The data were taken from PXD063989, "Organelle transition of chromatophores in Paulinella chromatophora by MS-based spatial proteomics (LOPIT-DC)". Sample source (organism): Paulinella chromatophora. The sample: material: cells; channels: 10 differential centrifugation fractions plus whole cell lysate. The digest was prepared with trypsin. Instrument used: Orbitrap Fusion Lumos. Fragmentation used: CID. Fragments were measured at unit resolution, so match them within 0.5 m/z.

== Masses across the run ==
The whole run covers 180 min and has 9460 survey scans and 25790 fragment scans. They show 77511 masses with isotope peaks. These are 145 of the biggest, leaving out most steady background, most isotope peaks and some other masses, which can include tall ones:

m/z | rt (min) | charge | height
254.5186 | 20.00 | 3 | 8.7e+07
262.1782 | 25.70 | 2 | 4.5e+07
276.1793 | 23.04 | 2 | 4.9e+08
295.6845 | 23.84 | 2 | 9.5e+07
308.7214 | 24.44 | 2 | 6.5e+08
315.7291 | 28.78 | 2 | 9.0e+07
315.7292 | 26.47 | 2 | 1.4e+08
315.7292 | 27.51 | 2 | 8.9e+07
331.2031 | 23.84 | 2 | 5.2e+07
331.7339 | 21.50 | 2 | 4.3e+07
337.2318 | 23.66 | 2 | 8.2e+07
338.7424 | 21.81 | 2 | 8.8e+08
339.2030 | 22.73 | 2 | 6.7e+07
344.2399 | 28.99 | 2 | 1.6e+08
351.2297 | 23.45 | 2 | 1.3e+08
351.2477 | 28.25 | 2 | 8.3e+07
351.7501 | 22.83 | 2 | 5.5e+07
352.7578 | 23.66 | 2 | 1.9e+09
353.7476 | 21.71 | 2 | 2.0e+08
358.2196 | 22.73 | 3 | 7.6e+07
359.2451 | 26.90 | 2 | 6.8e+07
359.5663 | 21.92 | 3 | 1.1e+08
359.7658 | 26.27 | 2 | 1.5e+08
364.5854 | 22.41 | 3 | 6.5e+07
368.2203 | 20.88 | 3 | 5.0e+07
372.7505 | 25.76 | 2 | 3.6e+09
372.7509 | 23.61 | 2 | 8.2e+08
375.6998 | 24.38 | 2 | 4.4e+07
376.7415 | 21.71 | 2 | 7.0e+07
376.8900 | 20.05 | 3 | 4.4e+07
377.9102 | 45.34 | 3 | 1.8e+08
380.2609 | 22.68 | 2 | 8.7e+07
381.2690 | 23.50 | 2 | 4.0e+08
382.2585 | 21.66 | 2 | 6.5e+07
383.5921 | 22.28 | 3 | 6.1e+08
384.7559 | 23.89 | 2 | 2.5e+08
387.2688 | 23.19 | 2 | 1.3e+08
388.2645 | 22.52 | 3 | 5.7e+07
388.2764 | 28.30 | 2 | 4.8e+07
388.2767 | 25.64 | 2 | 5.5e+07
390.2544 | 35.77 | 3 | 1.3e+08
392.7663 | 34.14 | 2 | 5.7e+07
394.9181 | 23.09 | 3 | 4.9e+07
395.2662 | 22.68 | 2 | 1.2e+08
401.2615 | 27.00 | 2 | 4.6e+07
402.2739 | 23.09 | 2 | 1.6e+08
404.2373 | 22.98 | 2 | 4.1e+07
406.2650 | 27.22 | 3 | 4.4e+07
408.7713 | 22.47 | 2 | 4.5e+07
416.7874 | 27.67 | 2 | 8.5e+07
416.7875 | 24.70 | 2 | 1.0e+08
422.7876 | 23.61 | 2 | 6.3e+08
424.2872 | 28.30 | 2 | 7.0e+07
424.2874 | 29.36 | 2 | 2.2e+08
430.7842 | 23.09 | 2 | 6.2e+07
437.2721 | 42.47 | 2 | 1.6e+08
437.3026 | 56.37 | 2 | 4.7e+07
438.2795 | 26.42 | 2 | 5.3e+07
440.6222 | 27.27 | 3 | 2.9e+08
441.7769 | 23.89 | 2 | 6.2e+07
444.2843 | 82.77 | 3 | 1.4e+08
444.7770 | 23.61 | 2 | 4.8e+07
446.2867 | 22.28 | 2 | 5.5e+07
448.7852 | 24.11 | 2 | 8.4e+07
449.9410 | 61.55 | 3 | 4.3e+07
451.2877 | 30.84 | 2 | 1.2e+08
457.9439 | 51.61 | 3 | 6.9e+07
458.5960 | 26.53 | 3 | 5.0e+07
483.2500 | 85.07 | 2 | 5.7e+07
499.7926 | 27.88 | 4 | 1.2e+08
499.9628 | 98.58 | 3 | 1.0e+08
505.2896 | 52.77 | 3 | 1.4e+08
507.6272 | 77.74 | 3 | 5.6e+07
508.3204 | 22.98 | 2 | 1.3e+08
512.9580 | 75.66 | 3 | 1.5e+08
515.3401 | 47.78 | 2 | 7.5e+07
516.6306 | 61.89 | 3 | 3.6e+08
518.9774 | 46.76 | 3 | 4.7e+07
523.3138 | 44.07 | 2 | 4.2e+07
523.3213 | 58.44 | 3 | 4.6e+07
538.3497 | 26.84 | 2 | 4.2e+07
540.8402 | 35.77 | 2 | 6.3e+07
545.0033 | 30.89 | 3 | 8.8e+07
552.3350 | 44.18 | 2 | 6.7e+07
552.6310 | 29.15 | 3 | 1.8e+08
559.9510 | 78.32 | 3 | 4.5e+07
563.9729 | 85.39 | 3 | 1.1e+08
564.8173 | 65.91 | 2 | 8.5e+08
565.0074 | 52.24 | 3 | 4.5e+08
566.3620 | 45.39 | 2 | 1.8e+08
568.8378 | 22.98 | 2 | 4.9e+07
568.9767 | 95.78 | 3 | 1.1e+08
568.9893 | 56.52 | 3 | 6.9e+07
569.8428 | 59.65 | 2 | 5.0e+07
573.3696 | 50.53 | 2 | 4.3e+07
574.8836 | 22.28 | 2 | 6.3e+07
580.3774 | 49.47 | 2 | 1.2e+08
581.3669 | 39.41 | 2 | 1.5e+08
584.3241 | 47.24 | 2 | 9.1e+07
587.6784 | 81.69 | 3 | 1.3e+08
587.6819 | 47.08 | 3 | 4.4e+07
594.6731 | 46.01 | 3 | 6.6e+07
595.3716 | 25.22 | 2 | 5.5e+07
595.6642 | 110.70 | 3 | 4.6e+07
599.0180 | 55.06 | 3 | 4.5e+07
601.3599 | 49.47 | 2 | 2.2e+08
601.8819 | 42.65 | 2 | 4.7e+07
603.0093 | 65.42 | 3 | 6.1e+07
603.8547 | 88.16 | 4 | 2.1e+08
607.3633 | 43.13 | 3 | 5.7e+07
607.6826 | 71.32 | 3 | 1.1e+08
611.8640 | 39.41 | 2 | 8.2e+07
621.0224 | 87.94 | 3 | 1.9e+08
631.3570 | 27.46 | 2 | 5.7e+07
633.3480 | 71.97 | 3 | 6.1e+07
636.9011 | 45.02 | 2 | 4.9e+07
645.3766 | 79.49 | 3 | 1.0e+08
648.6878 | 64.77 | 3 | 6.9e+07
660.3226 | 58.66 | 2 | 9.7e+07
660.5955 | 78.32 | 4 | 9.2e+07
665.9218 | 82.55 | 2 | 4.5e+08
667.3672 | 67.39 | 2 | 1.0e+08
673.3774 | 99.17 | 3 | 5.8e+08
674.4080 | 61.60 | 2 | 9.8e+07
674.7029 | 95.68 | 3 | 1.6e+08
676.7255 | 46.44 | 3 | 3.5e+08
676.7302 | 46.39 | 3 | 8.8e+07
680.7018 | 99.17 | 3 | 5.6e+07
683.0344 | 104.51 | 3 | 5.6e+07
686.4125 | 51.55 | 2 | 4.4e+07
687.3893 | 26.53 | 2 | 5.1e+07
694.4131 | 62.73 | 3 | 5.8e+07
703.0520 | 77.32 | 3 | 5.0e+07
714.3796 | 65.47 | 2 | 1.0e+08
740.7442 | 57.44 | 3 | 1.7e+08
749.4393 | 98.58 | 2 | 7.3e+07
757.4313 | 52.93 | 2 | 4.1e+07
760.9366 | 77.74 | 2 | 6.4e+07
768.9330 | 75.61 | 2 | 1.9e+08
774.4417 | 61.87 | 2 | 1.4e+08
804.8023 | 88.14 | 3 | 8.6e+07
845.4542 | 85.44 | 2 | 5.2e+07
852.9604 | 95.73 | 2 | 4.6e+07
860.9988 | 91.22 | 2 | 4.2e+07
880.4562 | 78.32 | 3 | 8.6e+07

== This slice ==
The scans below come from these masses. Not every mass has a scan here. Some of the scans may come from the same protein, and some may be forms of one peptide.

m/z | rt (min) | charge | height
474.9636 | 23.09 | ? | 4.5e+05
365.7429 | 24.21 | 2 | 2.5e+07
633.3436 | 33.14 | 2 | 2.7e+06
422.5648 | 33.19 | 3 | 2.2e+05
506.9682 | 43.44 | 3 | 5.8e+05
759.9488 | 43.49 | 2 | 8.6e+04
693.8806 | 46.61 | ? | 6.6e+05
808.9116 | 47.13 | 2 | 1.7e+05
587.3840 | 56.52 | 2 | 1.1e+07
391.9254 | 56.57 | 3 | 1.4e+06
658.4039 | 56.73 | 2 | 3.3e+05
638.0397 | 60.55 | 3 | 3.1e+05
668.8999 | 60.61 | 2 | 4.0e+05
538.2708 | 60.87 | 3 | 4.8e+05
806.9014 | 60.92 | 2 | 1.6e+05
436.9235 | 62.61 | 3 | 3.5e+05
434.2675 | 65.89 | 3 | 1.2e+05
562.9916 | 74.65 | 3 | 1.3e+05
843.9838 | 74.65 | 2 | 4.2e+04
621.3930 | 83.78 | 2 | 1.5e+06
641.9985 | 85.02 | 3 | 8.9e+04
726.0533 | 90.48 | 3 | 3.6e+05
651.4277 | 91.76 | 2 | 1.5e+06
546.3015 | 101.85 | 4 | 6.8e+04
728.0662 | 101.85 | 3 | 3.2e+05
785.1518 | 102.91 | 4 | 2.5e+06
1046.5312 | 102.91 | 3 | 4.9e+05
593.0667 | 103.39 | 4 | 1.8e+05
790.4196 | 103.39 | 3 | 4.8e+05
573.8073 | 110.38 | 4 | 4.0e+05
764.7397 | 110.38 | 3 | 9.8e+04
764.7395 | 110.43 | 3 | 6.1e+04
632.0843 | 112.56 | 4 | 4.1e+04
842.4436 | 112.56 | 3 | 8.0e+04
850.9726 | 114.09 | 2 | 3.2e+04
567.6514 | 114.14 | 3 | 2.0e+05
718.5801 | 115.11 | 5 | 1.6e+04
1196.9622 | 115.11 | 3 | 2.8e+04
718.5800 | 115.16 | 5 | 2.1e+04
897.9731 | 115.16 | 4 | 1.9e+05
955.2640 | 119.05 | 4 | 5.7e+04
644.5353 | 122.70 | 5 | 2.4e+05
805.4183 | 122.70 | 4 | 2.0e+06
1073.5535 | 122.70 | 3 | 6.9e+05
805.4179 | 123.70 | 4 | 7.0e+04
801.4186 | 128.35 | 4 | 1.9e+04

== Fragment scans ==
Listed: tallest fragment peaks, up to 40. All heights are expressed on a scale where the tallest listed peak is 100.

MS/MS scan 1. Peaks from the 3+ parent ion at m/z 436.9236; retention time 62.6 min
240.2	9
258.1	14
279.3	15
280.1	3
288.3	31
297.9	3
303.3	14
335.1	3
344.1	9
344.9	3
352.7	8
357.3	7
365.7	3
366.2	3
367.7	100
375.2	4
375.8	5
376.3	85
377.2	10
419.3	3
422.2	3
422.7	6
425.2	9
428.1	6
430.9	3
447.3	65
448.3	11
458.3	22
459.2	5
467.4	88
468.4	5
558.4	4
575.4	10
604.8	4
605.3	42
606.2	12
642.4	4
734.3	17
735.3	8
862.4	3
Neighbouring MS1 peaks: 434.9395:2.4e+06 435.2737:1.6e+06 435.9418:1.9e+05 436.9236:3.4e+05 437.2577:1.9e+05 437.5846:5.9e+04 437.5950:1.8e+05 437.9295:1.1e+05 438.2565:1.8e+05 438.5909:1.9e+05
Putative peptide: [TMT6plex]-DLFEQAK[TMT6plex] - 99%
Matched peaks:
y3 2+ 288.3
b3 2+ 303.3
y4 2+ 352.7
b4 2+ 367.7
y1 376.3
y1 M+1 377.2
b5-H2O 2+ 422.7
y2 447.3
y2 M+1 448.3
b2 458.3
b2 M+1 459.2
b6 2+ 467.4
y3-NH3 558.4
y3 575.4
b3 605.3
b3 M+1 606.2
b4 734.3
b4 M+1 735.3
b5 862.4

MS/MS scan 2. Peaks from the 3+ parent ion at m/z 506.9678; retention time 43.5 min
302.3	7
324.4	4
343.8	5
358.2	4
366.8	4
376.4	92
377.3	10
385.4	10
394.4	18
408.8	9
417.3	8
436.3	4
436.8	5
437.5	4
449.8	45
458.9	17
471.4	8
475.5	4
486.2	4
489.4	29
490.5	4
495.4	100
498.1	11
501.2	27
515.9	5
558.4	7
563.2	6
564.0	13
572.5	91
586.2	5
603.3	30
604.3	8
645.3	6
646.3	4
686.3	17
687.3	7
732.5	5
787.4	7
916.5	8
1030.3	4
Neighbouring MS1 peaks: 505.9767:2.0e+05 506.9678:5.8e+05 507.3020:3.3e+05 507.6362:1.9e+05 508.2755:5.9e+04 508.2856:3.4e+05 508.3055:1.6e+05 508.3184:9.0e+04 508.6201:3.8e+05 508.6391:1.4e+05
Putative peptide: [TMT6plex]-LQSQTENLK[TMT6plex] - 99%
Matched peaks:
y3 2+ 302.3
b4 2+ 343.8
y4 2+ 366.8
y1 376.4
y1 M+1 377.3
b5-H2O 2+ 385.4
b5 2+ 394.4
y5 2+ 417.3
b6-H2O 2+ 449.8
b6 2+ 458.9
y2 489.4
y2 M+1 490.5
p-H2O 3+ 501.2
b3 558.4
b8 2+ 572.5
y3 603.3
y3 M+1 604.3
b4 686.3
b4 M+1 687.3
y4 732.5
b5 787.4
b6 916.5

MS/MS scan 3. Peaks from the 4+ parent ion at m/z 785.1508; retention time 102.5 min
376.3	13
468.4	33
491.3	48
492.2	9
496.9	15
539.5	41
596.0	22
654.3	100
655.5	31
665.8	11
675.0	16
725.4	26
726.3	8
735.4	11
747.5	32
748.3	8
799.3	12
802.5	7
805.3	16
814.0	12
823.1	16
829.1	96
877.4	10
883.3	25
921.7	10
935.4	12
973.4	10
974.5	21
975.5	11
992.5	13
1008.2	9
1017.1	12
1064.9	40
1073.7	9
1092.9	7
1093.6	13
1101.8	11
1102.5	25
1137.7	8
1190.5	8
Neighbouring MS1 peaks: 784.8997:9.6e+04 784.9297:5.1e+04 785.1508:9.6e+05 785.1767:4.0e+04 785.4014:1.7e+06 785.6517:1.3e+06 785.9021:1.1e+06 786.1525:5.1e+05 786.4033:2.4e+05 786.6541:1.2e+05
Putative peptide: [TMT6plex]-ATSIAEQM[Oxidation]IGTYGM[Oxidation]SETLGPLAYDK[TMT6plex] - 90%
Matched peaks:
y1 376.3
y6 2+ 468.4
y2 491.3
y2 M+1 492.2
y7 2+ 496.9
b8 2+ 539.5
b9 2+ 596.0
y3 654.3
y3 M+1 655.5
b11 2+ 675.0
y4 725.4
y4 M+1 726.3
b12-H2O 2+ 747.5
b6 802.5
y13 2+ 814.0
y6 935.4
y16 2+ or y7-H2O 974.5
y7 992.5
b17 2+ 1017.1
b18 2+ 1073.7
b19-H2O 2+ 1092.9
b19 2+ 1102.5
b9 1190.5

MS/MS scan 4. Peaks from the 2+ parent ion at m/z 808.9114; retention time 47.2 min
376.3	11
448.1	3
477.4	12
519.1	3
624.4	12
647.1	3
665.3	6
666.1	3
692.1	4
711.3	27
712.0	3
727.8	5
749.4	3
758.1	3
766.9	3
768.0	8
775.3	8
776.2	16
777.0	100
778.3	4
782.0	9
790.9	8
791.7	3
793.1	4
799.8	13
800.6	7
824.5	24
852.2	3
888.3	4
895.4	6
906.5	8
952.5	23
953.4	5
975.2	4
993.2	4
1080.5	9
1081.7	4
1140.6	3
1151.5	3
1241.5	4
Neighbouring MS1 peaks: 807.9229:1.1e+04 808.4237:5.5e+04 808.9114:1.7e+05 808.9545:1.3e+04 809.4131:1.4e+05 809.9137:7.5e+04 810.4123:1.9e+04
Putative peptide: SM[Oxidation]GSSAQGALSFTK[TMT6plex] - 99%
Matched peaks:
y1 376.3
b5-H2O 448.1
y2 477.4
b6-H2O 519.1
y3 624.4
b7-H2O 647.1
b7 665.3
y12 2+ 692.1
y4 711.3
b9-H2O 775.3
b9-NH3 776.2
b9 793.1
p-H2O 2+ 799.8
y5 824.5
b10-H2O 888.3
y6 895.4
b10 906.5
y7 952.5
y7 M+1 953.4
b11 993.2
y8 1080.5
y8 M+1 1081.7
b12 1140.6
b13 1241.5

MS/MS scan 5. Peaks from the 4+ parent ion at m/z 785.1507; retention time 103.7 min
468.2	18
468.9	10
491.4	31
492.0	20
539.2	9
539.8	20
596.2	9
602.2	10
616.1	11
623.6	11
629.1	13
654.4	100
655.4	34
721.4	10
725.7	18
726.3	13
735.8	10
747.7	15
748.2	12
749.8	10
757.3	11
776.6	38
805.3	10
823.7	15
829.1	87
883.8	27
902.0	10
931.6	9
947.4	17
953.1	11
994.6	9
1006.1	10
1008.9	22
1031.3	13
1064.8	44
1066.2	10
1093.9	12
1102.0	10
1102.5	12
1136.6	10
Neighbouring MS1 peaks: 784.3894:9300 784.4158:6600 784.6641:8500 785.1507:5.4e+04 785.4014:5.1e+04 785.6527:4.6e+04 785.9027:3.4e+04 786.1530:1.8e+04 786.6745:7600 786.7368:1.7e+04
Putative peptide: [TMT6plex]-ATSIAEQM[Oxidation]IGTYGM[Oxidation]SETLGPLAYDK[TMT6plex] - 90%
Matched peaks:
y2 491.4
b4 602.2
y3 654.4
y3 M+1 655.4
b15 2+ 902.0
y17 2+ 1031.3
b18-H2O 2+ 1064.8
b19 2+ 1102.0

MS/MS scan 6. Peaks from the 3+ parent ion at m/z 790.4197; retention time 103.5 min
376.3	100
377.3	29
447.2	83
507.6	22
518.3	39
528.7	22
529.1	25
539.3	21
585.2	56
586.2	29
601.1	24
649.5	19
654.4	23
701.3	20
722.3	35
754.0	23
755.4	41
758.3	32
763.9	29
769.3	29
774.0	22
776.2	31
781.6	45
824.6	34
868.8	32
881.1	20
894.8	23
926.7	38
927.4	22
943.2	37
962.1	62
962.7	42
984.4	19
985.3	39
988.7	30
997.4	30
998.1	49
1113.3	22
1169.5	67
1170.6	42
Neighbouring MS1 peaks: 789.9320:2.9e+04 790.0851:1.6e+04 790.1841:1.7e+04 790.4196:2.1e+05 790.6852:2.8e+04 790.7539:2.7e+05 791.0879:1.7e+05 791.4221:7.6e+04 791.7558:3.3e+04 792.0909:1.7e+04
Putative peptide: [TMT6plex]-EQTLNQLLSEM[Oxidation]DGFAAK[TMT6plex] - 99%
Matched peaks:
y1 376.3
y1 M+1 377.3
y2 447.2
y3 518.3
b7 2+ 528.7
b8 2+ 585.2
y9 2+ 601.1
b4 701.3
y5 722.3
b12 2+ 824.6
b14 2+ 926.7
b6 943.2
b15 2+ 962.1
y7 984.4
y8 1113.3
b8 1169.5
b8 M+1 1170.6

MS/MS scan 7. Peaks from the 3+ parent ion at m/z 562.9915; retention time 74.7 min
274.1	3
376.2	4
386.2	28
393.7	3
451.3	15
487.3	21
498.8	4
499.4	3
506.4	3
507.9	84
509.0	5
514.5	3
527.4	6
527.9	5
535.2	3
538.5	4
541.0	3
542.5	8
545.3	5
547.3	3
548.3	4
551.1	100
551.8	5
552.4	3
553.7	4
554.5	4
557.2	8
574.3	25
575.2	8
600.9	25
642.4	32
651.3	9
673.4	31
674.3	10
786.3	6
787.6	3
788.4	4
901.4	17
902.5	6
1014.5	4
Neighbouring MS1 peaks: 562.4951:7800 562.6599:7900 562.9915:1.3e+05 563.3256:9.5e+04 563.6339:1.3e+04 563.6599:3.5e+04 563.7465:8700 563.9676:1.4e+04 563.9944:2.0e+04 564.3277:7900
Putative peptide: [TMT6plex]-LATSEGLIVSTPNR - 90%
Matched peaks:
y3 386.2
y7 2+ 393.7
b7 2+ 451.3
y4 487.3
b8-H2O 2+ 498.8
b8 2+ 507.9
b9-H2O 2+ 548.3
y5 574.3
y5 M+1 575.2
b10 2+ 600.9
b11-H2O 2+ 642.4
b11 2+ 651.3
y6 673.4
y6 M+1 674.3
y7 786.3
b6 788.4
b7 901.4
b7 M+1 902.5
b8 1014.5

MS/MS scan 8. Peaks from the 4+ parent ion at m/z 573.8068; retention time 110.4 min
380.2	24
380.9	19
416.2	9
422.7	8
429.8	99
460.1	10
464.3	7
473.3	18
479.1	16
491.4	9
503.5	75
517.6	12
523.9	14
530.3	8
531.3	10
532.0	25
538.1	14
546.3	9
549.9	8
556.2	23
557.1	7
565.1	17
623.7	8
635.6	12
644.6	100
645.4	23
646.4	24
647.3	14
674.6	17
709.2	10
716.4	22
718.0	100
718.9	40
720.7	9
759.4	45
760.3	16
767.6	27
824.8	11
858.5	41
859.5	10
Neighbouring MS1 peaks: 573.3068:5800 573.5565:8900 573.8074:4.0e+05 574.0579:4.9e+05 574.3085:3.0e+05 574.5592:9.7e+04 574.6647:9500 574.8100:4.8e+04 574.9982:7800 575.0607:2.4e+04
Putative peptide: [TMT6plex]-SAEEIVFGAITTGAANDLQR - 99%
Matched peaks:
y3 416.2
y8 2+ 422.7
b6 2+ 429.8
y9-H2O 2+ 464.3
y9 2+ 473.3
b7 2+ 503.5
y10 2+ 523.9
y4 531.3
b10 2+ 623.7
y13 2+ 644.6
y5 645.4
b4 646.4
b11 2+ 674.6
y6 716.4
y14 2+ 718.0
b5 759.4
b5 M+1 760.3
y15 2+ 767.6
b15 2+ 824.8
b6 858.5
b6 M+1 859.5

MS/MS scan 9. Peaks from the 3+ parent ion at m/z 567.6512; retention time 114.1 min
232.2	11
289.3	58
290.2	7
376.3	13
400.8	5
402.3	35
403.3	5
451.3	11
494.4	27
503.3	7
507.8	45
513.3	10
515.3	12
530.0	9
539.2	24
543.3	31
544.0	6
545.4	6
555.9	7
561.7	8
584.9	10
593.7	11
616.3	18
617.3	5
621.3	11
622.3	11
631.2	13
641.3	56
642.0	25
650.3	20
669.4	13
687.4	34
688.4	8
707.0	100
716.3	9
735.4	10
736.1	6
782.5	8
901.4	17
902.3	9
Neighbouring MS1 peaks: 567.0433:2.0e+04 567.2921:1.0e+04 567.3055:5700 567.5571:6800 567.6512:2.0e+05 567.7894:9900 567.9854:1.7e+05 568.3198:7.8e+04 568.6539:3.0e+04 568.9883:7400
Putative peptide: [TMT6plex]-EDLEGQIATLLGGR - 99%
Matched peaks:
y2 232.2
y3 289.3
y8 2+ 400.8
y4 402.3
y4 M+1 403.3
b6 2+ 451.3
b7 2+ 507.8
y5 515.3
b8 2+ 543.3
p-H2O 3+ 561.7
b9-H2O 2+ 584.9
b9 2+ 593.7
y6 616.3
y6 M+1 617.3
b10-H2O 2+ 641.3
b10 2+ 650.3
y7-H2O 669.4
y7 687.4
y7 M+1 688.4
b11 2+ 707.0
b4 716.3
b12 2+ 735.4
y8-H2O 782.5
b6 901.4
b6 M+1 902.3

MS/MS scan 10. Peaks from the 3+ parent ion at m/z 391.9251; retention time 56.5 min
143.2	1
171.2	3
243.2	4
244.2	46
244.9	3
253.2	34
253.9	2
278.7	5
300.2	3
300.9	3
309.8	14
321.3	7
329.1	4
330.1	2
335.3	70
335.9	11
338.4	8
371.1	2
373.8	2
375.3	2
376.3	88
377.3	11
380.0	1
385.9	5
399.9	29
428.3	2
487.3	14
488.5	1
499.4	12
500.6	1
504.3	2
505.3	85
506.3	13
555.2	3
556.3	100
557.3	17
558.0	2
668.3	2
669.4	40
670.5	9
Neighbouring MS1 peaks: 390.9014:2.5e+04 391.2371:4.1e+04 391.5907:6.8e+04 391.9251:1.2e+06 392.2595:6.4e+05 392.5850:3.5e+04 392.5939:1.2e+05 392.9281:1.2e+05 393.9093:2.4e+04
Putative peptide: [TMT6plex]-VVAGLEK[TMT6plex] - 99%
Matched peaks:
y2 2+ 253.2
b4 2+ 278.7
y3 2+ 309.8
b1 329.1
b5 2+ 335.3
y4 2+ 338.4
y5 2+ 373.8
y1 376.3
y1 M+1 377.3
p-H2O 3+ 385.9
b6 2+ 399.9
b2 428.3
y2-H2O 487.3
y2-H2O M+1 488.5
b3 499.4
y2 505.3
y2 M+1 506.3
b4 556.3
b4 M+1 557.3
b5 669.4
b5 M+1 670.5

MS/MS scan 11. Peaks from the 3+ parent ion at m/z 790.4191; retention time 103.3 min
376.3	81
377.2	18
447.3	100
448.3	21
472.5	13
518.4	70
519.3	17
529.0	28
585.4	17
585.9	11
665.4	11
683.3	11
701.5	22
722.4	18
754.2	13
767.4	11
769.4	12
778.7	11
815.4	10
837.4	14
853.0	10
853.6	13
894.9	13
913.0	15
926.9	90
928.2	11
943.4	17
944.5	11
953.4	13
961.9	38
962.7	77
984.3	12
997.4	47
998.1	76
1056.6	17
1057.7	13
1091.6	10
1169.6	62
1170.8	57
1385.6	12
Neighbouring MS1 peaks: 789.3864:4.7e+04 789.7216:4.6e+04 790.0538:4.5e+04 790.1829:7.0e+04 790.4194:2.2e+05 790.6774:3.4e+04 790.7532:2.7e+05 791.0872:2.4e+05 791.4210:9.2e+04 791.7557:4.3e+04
The same precursor as scan 6 and at about the same time. The peaks in common include scan 6's b8, b8 2+, b14 2+, b15 2+, y1, y2, y3 and y5.
Putative peptide: [TMT6plex]-EQTLNQLLSEM[Oxidation]DGFAAK[TMT6plex] - 99%
Matched peaks:
y1 376.3
y1 M+1 377.2
y2 447.3
y2 M+1 448.3
b6 2+ 472.5
y3 518.4
y3 M+1 519.3
b8 2+ 585.4
y4 665.4
b4 701.5
y5 722.4
b5 815.4
y6 837.4
b13 2+ 853.0
b14 2+ 926.9
b6 943.4
b6 M+1 944.5
b15 2+ 961.9
b16 2+ 997.4
b7 1056.6
b7 M+1 1057.7
b8 1169.6
b8 M+1 1170.8
b10 1385.6

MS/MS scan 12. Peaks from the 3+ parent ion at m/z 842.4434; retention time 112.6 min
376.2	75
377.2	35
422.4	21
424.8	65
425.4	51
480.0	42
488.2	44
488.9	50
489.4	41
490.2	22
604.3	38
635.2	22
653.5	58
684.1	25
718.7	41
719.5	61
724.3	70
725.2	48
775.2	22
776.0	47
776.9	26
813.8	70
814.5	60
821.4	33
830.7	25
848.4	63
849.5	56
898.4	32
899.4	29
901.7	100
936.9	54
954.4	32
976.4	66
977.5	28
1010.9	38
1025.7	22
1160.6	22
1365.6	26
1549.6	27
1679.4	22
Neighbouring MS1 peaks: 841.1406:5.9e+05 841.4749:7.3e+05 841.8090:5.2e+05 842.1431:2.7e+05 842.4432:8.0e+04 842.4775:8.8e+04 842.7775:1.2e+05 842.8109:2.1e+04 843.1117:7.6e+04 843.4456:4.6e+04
Putative peptide: SM[Oxidation]ATVFAPDSQTIAIQPFDIK[TMT6plex] - 99%
Matched peaks:
y1 376.2
y5 2+ 424.8
b5-H2O 488.2
y6 2+ 488.9
y3 604.3
b6-H2O 635.2
b14 2+ 718.7
b7 724.3
b15 2+ 775.2
b8 821.4
y5 848.4
y14 2+ 901.7
y15 2+ 936.9
y6 976.4
y6 M+1 977.5
y16 2+ 1010.9
y8 1160.6
b13 1365.6
b15 1549.6

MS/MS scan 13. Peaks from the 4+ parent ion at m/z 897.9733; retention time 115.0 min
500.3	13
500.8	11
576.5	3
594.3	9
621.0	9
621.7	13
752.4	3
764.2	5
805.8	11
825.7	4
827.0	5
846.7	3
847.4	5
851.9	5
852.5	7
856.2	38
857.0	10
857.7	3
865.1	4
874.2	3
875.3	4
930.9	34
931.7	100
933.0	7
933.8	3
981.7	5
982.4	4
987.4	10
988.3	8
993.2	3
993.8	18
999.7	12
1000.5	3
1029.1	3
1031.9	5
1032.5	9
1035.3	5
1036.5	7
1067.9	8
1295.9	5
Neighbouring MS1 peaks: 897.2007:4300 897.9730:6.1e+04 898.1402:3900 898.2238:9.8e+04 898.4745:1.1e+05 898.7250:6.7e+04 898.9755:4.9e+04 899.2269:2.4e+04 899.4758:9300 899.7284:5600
Putative peptide: YELTSPEAGSPPILATTPIFDM[Oxidation]ELPQRLEK[TMT6plex] - 90%
Matched peaks:
y6 2+ 500.3
b5 594.3
y8 2+ 621.7
y10 2+ 752.4
b16-H2O 2+ or b16-NH3 2+ 805.8
b17-H2O 2+ 856.2
b17 2+ 865.1
y13 2+ 930.9
y6 999.7
y6 M+1 1000.5
y15 2+ 1032.5
b10 1035.3
y16 2+ 1067.9
b24 2+ 1295.9

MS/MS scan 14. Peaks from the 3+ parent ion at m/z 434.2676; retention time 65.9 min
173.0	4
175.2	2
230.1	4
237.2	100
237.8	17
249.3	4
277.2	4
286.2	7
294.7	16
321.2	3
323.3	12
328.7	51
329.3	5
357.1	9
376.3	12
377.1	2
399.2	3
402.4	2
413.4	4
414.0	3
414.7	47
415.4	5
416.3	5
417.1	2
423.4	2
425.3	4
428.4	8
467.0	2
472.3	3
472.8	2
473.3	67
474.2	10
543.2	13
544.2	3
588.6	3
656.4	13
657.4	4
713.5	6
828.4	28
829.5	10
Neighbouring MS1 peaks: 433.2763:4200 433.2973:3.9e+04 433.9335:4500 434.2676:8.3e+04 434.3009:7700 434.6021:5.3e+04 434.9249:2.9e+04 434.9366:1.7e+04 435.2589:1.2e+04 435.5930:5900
Putative peptide: [TMT6plex]-LEALGDPK[TMT6plex] - 99%
Matched peaks:
y2 2+ 237.2
y3 2+ 294.7
y4 2+ 323.3
b4 2+ 328.7
b5 2+ 357.1
y1 376.3
y1 M+1 377.1
b6 2+ 414.7
b2 472.3
y2 473.3
y2 M+1 474.2
b3 543.2
b3 M+1 544.2
b4 656.4
b4 M+1 657.4
b5 713.5
b6 828.4

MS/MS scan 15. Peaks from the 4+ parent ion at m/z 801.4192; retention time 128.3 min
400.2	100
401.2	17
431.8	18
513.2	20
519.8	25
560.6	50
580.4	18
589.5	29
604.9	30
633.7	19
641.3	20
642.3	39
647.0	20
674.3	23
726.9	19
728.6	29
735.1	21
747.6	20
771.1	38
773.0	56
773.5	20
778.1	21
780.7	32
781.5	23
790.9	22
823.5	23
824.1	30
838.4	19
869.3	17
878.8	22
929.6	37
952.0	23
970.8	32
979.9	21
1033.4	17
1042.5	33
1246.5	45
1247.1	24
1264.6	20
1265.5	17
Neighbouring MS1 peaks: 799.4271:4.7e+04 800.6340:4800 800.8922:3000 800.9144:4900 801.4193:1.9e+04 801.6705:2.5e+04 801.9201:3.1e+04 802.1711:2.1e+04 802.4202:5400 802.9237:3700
Putative peptide: [TMT6plex]-YELTSPEAGSPPILATTPIFDMELPQR - 90%
Matched peaks:
y3 400.2
y3 M+1 401.2
y4 513.2
y5 642.3
y6 773.5
b5 823.5
b15-H2O 2+ 869.3
b15 2+ 878.8
b17-H2O 2+ 970.8
b17 2+ 979.9
y19 2+ 1042.5
b10-H2O 1246.5
b10 1264.6
b10 M+1 1265.5

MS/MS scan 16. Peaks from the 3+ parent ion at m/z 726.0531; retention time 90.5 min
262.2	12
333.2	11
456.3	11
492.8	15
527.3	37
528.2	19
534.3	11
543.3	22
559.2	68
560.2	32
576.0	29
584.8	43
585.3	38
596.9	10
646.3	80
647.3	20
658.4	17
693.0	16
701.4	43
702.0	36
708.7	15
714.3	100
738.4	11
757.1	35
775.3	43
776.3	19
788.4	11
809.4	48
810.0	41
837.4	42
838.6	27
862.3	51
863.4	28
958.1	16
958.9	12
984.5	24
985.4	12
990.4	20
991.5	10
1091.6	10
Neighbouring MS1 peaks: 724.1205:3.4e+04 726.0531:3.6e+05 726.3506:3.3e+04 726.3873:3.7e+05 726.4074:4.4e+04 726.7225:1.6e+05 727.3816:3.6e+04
Putative peptide: [TMT6plex]-ILAPGGVFTTQSESPEASR - 99%
Matched peaks:
y2 262.2
y3 333.2
b2 456.3
b8 2+ 492.8
b3 527.3
b9-H2O 2+ 534.3
b9 2+ 543.3
y5 559.2
y5 M+1 560.2
b10-H2O 2+ 584.8
y11 2+ 596.9
y6 646.3
y6 M+1 647.3
b11 2+ 658.4
b12 2+ 701.4
b6 738.4
b13-H2O 2+ 757.1
y7 775.3
y7 M+1 776.3
b14 2+ 809.4
b7 837.4
b7 M+1 838.6
y8 862.3
y8 M+1 863.4
b17 2+ 958.1
b8 984.5
b8 M+1 985.4
y9 990.4
y9 M+1 991.5
y10 1091.6

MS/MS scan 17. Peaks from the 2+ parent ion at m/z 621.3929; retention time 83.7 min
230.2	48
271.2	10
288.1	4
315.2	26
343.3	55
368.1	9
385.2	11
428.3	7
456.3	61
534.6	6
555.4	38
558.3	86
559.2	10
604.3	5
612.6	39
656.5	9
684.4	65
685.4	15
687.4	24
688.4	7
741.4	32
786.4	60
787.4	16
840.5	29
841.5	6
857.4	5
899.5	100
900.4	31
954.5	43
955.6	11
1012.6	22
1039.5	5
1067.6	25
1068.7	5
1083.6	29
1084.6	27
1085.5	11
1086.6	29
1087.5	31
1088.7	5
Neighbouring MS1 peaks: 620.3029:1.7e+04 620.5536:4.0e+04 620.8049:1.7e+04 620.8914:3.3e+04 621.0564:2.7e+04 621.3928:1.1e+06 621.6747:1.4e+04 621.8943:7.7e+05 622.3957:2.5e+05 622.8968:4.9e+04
Putative peptide: [TMT6plex]-LIVEGVNLR - 99%
Matched peaks:
y2 288.1
a1 315.2
b1 343.3
a2 428.3
b2 456.3
b3 555.4
y5 558.3
y5 M+1 559.2
p-H2O 2+ 612.6
b4 684.4
b4 M+1 685.4
y6 687.4
y6 M+1 688.4
b5 741.4
y7 786.4
y7 M+1 787.4
b6 840.5
b6 M+1 841.5
y8 899.5
y8 M+1 900.4
b7 954.5
b7 M+1 955.6
b8 1067.6
b8 M+1 1068.7

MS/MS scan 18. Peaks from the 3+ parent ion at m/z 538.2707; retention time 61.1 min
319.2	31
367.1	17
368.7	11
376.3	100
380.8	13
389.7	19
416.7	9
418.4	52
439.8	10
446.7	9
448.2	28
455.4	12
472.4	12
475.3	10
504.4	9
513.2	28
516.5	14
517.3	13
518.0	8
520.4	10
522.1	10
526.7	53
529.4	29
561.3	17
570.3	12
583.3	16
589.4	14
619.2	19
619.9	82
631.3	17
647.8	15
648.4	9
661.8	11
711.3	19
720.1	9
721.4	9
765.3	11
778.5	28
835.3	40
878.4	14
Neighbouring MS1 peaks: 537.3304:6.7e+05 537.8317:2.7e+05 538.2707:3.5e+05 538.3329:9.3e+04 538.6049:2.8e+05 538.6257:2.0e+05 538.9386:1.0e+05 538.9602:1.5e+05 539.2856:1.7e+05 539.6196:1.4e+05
Putative peptide: [TMT6plex]-SLNSFGGC[Carbamidomethyl]LEGSR - 99%
Matched peaks:
y3 319.2
y8 2+ or b6 2+ 418.4
b7 2+ 446.7
y4 448.2
b8-H2O 2+ 518.0
b8 2+ 526.7
y5 561.3
b9 2+ or y11-H2O 2+ 583.3
b4 631.3
b10 2+ 647.8
b12 2+ 720.1
y6 721.4
b5 or y7 778.5
y8 835.3

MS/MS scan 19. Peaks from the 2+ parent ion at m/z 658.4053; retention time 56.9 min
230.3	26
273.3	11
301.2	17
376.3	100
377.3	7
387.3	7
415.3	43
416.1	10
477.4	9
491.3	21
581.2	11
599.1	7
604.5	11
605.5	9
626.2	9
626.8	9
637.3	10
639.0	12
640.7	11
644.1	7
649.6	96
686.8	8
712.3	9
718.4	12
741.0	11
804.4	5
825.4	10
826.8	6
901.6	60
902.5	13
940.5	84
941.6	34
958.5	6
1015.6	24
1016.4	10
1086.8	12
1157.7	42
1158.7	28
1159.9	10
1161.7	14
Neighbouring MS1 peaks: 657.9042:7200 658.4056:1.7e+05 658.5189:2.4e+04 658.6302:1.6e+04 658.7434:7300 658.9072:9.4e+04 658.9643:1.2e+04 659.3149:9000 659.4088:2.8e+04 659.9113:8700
Putative peptide: [TMT6plex]-ANPSLLDK[TMT6plex] - 99%
Matched peaks:
a1 273.3
b1 301.2
y1 376.3
y1 M+1 377.3
a2 387.3
b2 415.3
b2 M+1 416.1
y2 491.3
b4-H2O 581.2
b4 599.1
y3 604.5
p-H2O 2+ 649.6
b5 712.3
y5 804.4
b6 825.4
y6 901.6
y6 M+1 902.5
b7 940.5
b7 M+1 941.6
y7 1015.6
y7 M+1 1016.4

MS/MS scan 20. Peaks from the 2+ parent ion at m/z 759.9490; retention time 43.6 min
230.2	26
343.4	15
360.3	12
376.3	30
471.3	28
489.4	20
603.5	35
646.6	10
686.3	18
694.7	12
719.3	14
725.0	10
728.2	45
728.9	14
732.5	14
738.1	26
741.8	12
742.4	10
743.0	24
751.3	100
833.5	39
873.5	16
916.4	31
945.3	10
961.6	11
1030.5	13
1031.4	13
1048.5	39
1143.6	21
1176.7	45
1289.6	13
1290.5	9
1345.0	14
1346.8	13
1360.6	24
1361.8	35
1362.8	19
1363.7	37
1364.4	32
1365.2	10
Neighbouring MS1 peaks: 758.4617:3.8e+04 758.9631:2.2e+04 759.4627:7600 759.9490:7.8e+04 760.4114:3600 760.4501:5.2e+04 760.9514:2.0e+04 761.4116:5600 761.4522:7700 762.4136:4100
The same neutral mass as scan 2, in a different charge state and at about the same time. The peaks in common include that scan's b4, b6, y1, y2, y3 and y4.
Putative peptide: [TMT6plex]-LQSQTENLK[TMT6plex] - 99%
Matched peaks:
b1 343.4
y1 376.3
b2 471.3
y2 489.4
y3 603.5
b4 686.3
y4 732.5
p-H2O 2+ 751.3
y5 833.5
b6 916.4
y6 961.6
b7 1030.5
y7 1048.5
b8 1143.6
y8 1176.7

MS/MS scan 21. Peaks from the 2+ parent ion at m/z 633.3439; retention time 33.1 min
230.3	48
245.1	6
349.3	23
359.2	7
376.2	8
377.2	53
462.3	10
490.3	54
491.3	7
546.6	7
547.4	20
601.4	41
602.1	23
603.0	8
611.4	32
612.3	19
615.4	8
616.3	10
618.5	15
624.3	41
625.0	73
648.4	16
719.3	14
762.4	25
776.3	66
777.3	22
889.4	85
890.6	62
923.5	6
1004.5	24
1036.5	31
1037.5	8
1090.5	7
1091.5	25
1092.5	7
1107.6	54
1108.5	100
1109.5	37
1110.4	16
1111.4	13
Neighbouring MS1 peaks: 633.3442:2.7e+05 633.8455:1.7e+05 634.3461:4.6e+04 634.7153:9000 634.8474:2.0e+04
Putative peptide: [TMT6plex]-FLGTNQNSR - 99%
Matched peaks:
y2-NH3 245.1
a1 349.3
y3-NH3 359.2
y3 376.2
b1 377.2
a2 462.3
b2 490.3
b2 M+1 491.3
b3 547.4
y5 618.5
p-H2O 2+ 624.3
b4 648.4
y6 719.3
b5 762.4
y7 776.3
y7 M+1 777.3
y8 889.4
b7 1004.5
b8 1091.5
b8 M+1 1092.5

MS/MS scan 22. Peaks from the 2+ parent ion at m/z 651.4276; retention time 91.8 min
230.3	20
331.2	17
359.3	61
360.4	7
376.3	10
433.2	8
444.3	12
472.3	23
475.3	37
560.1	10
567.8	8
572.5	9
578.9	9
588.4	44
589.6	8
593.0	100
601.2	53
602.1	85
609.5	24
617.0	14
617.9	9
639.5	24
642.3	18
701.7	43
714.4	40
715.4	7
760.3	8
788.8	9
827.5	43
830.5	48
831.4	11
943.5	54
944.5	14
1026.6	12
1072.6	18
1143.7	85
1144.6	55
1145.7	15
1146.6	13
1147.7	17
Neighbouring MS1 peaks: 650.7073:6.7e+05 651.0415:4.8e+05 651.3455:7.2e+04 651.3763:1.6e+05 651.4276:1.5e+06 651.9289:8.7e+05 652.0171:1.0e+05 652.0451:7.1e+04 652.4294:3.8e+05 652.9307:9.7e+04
Putative peptide: [TMT6plex]-EIEIIK[TMT6plex]V - 95%
Matched peaks:
a1 331.2
b1 359.3
b1 M+1 360.4
a2 444.3
b2 472.3
y2 475.3
y3 588.4
y3 M+1 589.6
b6 2+ 593.0
b3 601.2
p-H2O 2+ 642.3
y4 701.7
b4 714.4
b4 M+1 715.4
b5 827.5
y5 830.5
y5 M+1 831.4
y6 943.5
y6 M+1 944.5

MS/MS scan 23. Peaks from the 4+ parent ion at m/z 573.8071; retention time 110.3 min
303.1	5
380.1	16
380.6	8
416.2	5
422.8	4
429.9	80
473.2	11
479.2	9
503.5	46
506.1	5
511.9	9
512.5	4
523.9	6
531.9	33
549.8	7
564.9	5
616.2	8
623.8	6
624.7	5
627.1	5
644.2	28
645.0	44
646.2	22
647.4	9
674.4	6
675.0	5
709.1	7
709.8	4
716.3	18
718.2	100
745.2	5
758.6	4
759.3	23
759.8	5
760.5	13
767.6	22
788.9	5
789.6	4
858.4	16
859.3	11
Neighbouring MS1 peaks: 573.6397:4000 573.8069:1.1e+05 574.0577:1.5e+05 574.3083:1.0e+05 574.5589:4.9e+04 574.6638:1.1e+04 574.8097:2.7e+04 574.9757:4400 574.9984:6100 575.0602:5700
Same precursor as scan 8 and at about the same time. The peaks in common include scan 8's y3, y6, y8 2+, y9 2+, y10 2+, y13 2+, y14 2+ and y15 2+.
Putative peptide: [TMT6plex]-SAEEIVFGAITTGAANDLQR - 99%
Matched peaks:
y2 303.1
b5 2+ 380.1
y3 416.2
y8 2+ 422.8
b6 2+ 429.9
y9 2+ 473.2
b7 2+ 503.5
y10 2+ 523.9
b8 2+ 531.9
y12 2+ 616.2
b10 2+ 623.8
y13 2+ 644.2
b11 2+ 674.4
y6 716.3
y14 2+ 718.2
b5 759.3
y15 2+ 767.6
b14 2+ 788.9
b6 858.4
b6 M+1 859.3

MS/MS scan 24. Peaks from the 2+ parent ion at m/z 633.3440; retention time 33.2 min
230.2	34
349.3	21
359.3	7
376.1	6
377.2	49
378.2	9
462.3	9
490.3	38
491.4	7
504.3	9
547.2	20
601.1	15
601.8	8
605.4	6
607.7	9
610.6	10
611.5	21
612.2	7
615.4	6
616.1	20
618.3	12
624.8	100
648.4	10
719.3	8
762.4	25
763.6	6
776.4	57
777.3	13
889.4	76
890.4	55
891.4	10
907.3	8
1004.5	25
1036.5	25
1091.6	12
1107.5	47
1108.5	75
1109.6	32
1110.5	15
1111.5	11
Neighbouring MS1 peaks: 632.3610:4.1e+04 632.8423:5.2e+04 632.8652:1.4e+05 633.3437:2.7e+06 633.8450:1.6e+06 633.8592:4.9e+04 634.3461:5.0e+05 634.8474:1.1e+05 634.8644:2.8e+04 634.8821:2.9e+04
The same precursor as scan 21 and at about the same time. Recurring here: scan 21's b5, b7, b8, y3, y5, y6, y7 and y8.
Putative peptide: [TMT6plex]-FLGTNQNSR - 99%
Matched peaks:
a1 349.3
y3 376.1
b1 377.2
b1 M+1 378.2
a2 462.3
b2 490.3
b2 M+1 491.4
y4 504.3
b3 547.2
y5 618.3
p-H2O 2+ 624.8
b4 648.4
y6 719.3
b5 762.4
y7 776.4
y7 M+1 777.3
y8 889.4
b7 1004.5
b8 1091.6

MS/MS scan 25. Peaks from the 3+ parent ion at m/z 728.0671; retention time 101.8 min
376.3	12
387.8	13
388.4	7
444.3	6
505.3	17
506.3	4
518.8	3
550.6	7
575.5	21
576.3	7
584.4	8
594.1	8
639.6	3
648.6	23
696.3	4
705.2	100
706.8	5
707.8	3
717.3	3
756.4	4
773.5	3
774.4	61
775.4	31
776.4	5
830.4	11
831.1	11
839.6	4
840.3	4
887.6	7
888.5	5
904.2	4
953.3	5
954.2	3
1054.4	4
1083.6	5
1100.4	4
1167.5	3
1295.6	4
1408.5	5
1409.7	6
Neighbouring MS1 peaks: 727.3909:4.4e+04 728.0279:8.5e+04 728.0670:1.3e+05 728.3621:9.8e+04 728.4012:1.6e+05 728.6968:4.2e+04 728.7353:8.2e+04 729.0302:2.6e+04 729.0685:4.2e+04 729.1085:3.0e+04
Putative peptide: [TMT6plex]-GM[Oxidation]N[Deamidated]ALGYTLQLPTAEK[TMT6plex] - 90%
Matched peaks:
y1 376.3
y5 2+ 387.8
y6 2+ 444.3
y2 505.3
y2 M+1 506.3
b8-H2O 2+ 518.8
b9-H2O 2+ 575.5
b9 2+ 584.4
b10 2+ 648.6
b11 2+ 705.2
y5-H2O 756.4
y5 774.4
y5 M+1 775.4
b14-H2O 2+ 830.4
b14 2+ 839.6
y6 887.6
b15 2+ 904.2
b7 953.3
b7 M+1 954.2
b8 1054.4
b9 1167.5
b10 1295.6

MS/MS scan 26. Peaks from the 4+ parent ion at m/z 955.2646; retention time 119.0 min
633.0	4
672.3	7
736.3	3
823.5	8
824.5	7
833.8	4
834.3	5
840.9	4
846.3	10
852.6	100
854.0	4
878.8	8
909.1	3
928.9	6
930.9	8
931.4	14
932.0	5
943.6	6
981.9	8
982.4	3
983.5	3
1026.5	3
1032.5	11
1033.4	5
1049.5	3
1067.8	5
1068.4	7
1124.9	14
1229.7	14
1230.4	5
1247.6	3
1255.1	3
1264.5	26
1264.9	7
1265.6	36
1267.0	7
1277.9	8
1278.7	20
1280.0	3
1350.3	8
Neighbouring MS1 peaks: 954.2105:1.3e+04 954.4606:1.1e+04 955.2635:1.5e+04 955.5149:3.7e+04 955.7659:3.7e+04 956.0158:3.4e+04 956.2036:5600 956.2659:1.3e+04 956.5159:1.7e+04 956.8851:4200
Against scan 13, this peptide measures about 229.17 Da heavier. Recurring here: that scan's y13 2+, y15 2+ and y16 2+. Moved by the same mass: scan 13's b5 to 823.5, b10 to 1264.5.
Putative peptide: [TMT6plex]-YELTSPEAGSPPILATTPIFDM[Oxidation]ELPQRLEK[TMT6plex] - 90%
Matched peaks:
b4 736.3
b5 823.5
y20-H2O 3+ 846.3
y20 3+ 852.6
b15 2+ 878.8
y13 2+ 931.4
y14 2+ 981.9
y15 2+ 1032.5
b7 1049.5
y16 2+ 1067.8
y19 2+ 1229.7
b10 1264.5
y20 2+ 1277.9

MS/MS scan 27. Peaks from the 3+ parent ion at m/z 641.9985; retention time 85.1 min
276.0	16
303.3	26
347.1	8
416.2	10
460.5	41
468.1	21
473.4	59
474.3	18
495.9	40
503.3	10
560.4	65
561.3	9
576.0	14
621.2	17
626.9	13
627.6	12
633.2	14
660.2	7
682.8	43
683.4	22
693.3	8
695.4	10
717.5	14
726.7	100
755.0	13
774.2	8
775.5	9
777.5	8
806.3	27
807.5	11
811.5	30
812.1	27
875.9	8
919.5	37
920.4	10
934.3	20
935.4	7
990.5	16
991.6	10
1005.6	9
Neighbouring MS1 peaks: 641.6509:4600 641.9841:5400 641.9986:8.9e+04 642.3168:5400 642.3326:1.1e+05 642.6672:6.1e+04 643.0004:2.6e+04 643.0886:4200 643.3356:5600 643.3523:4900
Putative peptide: [TMT6plex]-ADNYLLAC[Carbamidomethyl]DVSGIQR - 99%
Matched peaks:
y2 303.3
b4 2+ 347.1
y3 or b2 416.2
y8 2+ 468.1
y4 473.4
y4 M+1 474.3
b7 2+ 495.9
y9 2+ 503.3
y5 560.4
y5 M+1 561.3
b8 2+ 576.0
b9 2+ 633.2
b10 2+ 682.8
b4 693.3
b11-H2O 2+ 717.5
b11 2+ 726.7
y13 2+ or b12 2+ 755.0
y7 774.2
b5 806.3
b5 M+1 807.5
b13 2+ 811.5
b14 2+ 875.9
b6 919.5
b6 M+1 920.4
y8 934.3
y8 M+1 935.4
b7 990.5
b7 M+1 991.6
y9 1005.6

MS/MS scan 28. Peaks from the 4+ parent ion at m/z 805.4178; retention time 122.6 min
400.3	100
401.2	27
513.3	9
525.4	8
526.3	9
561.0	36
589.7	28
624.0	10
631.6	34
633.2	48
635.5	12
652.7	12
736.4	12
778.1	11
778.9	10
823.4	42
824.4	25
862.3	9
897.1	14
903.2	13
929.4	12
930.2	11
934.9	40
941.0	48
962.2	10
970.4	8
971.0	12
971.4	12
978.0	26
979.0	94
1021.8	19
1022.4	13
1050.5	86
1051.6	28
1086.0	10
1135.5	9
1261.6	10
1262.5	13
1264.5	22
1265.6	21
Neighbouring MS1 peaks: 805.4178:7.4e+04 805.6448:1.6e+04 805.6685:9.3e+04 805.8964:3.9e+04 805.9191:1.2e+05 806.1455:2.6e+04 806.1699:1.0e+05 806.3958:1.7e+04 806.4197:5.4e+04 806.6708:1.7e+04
Compared with scan 15, this peptide measures about 15.99 Da heavier. Shared peaks include that scan's b5, b10, y3 and y4. Shifted by that mass, divided by the ion's charge: scan 15's y19 2+ to 1050.5.
Putative peptide: [TMT6plex]-YELTSPEAGSPPILATTPIFDM[Oxidation]ELPQR - 99%
Matched peaks:
y3 400.3
y3 M+1 401.2
y4 513.3
b7 2+ 525.4
y8 2+ 526.3
b8 2+ 561.0
y10 2+ 631.6
b3 635.5
b4 736.4
b5 823.4
y16 2+ or b16 2+ 929.4
y17 2+ 978.0
y18 2+ 1021.8
y19 2+ 1050.5
y20 2+ 1086.0
y10 1261.6
b10 1264.5
b10 M+1 1265.6

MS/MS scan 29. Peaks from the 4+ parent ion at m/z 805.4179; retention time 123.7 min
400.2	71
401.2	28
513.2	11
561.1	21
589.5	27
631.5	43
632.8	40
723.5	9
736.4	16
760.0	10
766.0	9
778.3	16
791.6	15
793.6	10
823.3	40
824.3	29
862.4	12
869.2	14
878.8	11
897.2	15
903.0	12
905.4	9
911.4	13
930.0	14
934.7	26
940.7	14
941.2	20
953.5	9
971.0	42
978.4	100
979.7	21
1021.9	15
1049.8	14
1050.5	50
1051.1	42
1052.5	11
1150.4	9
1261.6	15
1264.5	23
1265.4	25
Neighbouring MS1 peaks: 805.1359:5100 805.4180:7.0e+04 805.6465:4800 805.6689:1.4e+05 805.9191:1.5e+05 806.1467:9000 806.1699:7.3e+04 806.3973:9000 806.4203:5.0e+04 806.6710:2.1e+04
Same precursor as scan 28. The peaks in common include that scan's b10, y3, y4, y10, y10 2+, y17 2+, y18 2+ and y19 2+.
Putative peptide: [TMT6plex]-YELTSPEAGSPPILATTPIFDM[Oxidation]ELPQR - 90%
Matched peaks:
y3 400.2
y4 513.2
b9 2+ 589.5
y10 2+ 631.5
b10 2+ 632.8
b4 736.4
b5 823.3
b15 2+ 878.8
y17 2+ 978.4
b17 2+ 979.7
y18 2+ 1021.9
y19 2+ 1050.5
y21 2+ 1150.4
y10 1261.6
b10 1264.5

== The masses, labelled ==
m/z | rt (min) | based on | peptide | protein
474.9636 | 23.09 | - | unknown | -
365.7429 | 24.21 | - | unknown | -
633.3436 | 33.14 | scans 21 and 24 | [TMT6plex]-FLGTNQNSR | ftsH
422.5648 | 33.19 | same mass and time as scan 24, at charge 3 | [TMT6plex]-FLGTNQNSR | ftsH
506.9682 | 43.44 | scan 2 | [TMT6plex]-LQSQTENLK[TMT6plex] | -
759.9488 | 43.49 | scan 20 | [TMT6plex]-LQSQTENLK[TMT6plex] | -
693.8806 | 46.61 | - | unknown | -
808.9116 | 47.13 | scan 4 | SM[Oxidation]GSSAQGALSFTK[TMT6plex] | ftsH
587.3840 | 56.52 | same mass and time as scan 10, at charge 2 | [TMT6plex]-VVAGLEK[TMT6plex] | ftsH
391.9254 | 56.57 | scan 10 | [TMT6plex]-VVAGLEK[TMT6plex] | ftsH
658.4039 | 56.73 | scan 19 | [TMT6plex]-ANPSLLDK[TMT6plex] | frr
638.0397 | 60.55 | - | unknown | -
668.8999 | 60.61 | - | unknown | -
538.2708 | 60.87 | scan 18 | [TMT6plex]-SLNSFGGC[Carbamidomethyl]LEGSR | -
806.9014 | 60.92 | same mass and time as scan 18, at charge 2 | [TMT6plex]-SLNSFGGC[Carbamidomethyl]LEGSR | -
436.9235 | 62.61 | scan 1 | [TMT6plex]-DLFEQAK[TMT6plex] | ftsH
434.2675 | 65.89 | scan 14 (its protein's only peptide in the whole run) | [TMT6plex]-LEALGDPK[TMT6plex] | Photosystem II oxygen evolving complex protein PsbP (B1X5J4) (rests on one peptide)
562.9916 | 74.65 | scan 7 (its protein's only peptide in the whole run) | [TMT6plex]-LATSEGLIVSTPNR | ispD (rests on one peptide)
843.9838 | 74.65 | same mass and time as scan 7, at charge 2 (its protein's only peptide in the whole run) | [TMT6plex]-LATSEGLIVSTPNR | ispD (rests on one peptide)
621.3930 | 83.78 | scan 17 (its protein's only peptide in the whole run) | [TMT6plex]-LIVEGVNLR | rpl24 (rests on one peptide)
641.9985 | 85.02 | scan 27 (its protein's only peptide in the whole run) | [TMT6plex]-ADNYLLAC[Carbamidomethyl]DVSGIQR | crtQ (rests on one peptide)
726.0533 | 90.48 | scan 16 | [TMT6plex]-ILAPGGVFTTQSESPEASR | Spermidine synthase (B1X4F3)
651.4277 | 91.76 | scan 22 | [TMT6plex]-EIEIIK[TMT6plex]V | frr
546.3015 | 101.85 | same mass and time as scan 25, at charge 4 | [TMT6plex]-GM[Oxidation]N[Deamidated]ALGYTLQLPTAEK[TMT6plex] | ftsH
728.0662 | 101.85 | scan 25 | [TMT6plex]-GM[Oxidation]N[Deamidated]ALGYTLQLPTAEK[TMT6plex] | ftsH
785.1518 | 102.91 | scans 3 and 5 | [TMT6plex]-ATSIAEQM[Oxidation]IGTYGM[Oxidation]SETLGPLAYDK[TMT6plex] | ftsH
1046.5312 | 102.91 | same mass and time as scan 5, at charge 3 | [TMT6plex]-ATSIAEQM[Oxidation]IGTYGM[Oxidation]SETLGPLAYDK[TMT6plex] | ftsH
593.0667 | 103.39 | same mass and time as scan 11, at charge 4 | [TMT6plex]-EQTLNQLLSEM[Oxidation]DGFAAK[TMT6plex] | ftsH
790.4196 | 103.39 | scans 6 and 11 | [TMT6plex]-EQTLNQLLSEM[Oxidation]DGFAAK[TMT6plex] | ftsH
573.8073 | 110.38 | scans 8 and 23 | [TMT6plex]-SAEEIVFGAITTGAANDLQR | ftsH
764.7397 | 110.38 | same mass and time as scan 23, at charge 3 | [TMT6plex]-SAEEIVFGAITTGAANDLQR | ftsH
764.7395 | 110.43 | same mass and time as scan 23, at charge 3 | [TMT6plex]-SAEEIVFGAITTGAANDLQR | ftsH
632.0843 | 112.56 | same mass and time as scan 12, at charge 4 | SM[Oxidation]ATVFAPDSQTIAIQPFDIK[TMT6plex] | frr
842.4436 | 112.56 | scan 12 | SM[Oxidation]ATVFAPDSQTIAIQPFDIK[TMT6plex] | frr
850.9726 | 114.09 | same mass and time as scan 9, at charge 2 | [TMT6plex]-EDLEGQIATLLGGR | ftsH
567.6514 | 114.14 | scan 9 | [TMT6plex]-EDLEGQIATLLGGR | ftsH
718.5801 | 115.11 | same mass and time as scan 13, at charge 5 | YELTSPEAGSPPILATTPIFDM[Oxidation]ELPQRLEK[TMT6plex] | ftsH
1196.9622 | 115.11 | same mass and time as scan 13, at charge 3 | YELTSPEAGSPPILATTPIFDM[Oxidation]ELPQRLEK[TMT6plex] | ftsH
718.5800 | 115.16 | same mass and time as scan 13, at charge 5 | YELTSPEAGSPPILATTPIFDM[Oxidation]ELPQRLEK[TMT6plex] | ftsH
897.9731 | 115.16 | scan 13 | YELTSPEAGSPPILATTPIFDM[Oxidation]ELPQRLEK[TMT6plex] | ftsH
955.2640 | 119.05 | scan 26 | [TMT6plex]-YELTSPEAGSPPILATTPIFDM[Oxidation]ELPQRLEK[TMT6plex] | ftsH
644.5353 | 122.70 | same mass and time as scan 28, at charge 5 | [TMT6plex]-YELTSPEAGSPPILATTPIFDM[Oxidation]ELPQR | ftsH
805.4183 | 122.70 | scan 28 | [TMT6plex]-YELTSPEAGSPPILATTPIFDM[Oxidation]ELPQR | ftsH
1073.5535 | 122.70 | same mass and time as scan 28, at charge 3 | [TMT6plex]-YELTSPEAGSPPILATTPIFDM[Oxidation]ELPQR | ftsH
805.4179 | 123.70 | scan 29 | [TMT6plex]-YELTSPEAGSPPILATTPIFDM[Oxidation]ELPQR | ftsH
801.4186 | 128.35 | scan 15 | [TMT6plex]-YELTSPEAGSPPILATTPIFDMELPQR | ftsH

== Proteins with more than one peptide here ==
- Scans 1, 3, 4, 5, 6, 8, 9, 10, 11, 13, 15, 21, 23, 24, 25, 26, 28 and 29: 11 peptides of ATP-dependent zinc metalloprotease FtsH (ftsH, B1X3R4, Paulinella chromatophora). These scans cover residues 71-100, 140-153, 253-259, 292-308, 413-419, 461-476, 482-540 and 546-554 of its 620 residues.
- Scans 12, 19 and 22: 3 peptides of Ribosome releasing factor (frr, B1X5S9, Paulinella chromatophora). These scans cover residues 27-34, 48-68 and 174-180 of its 180 residues.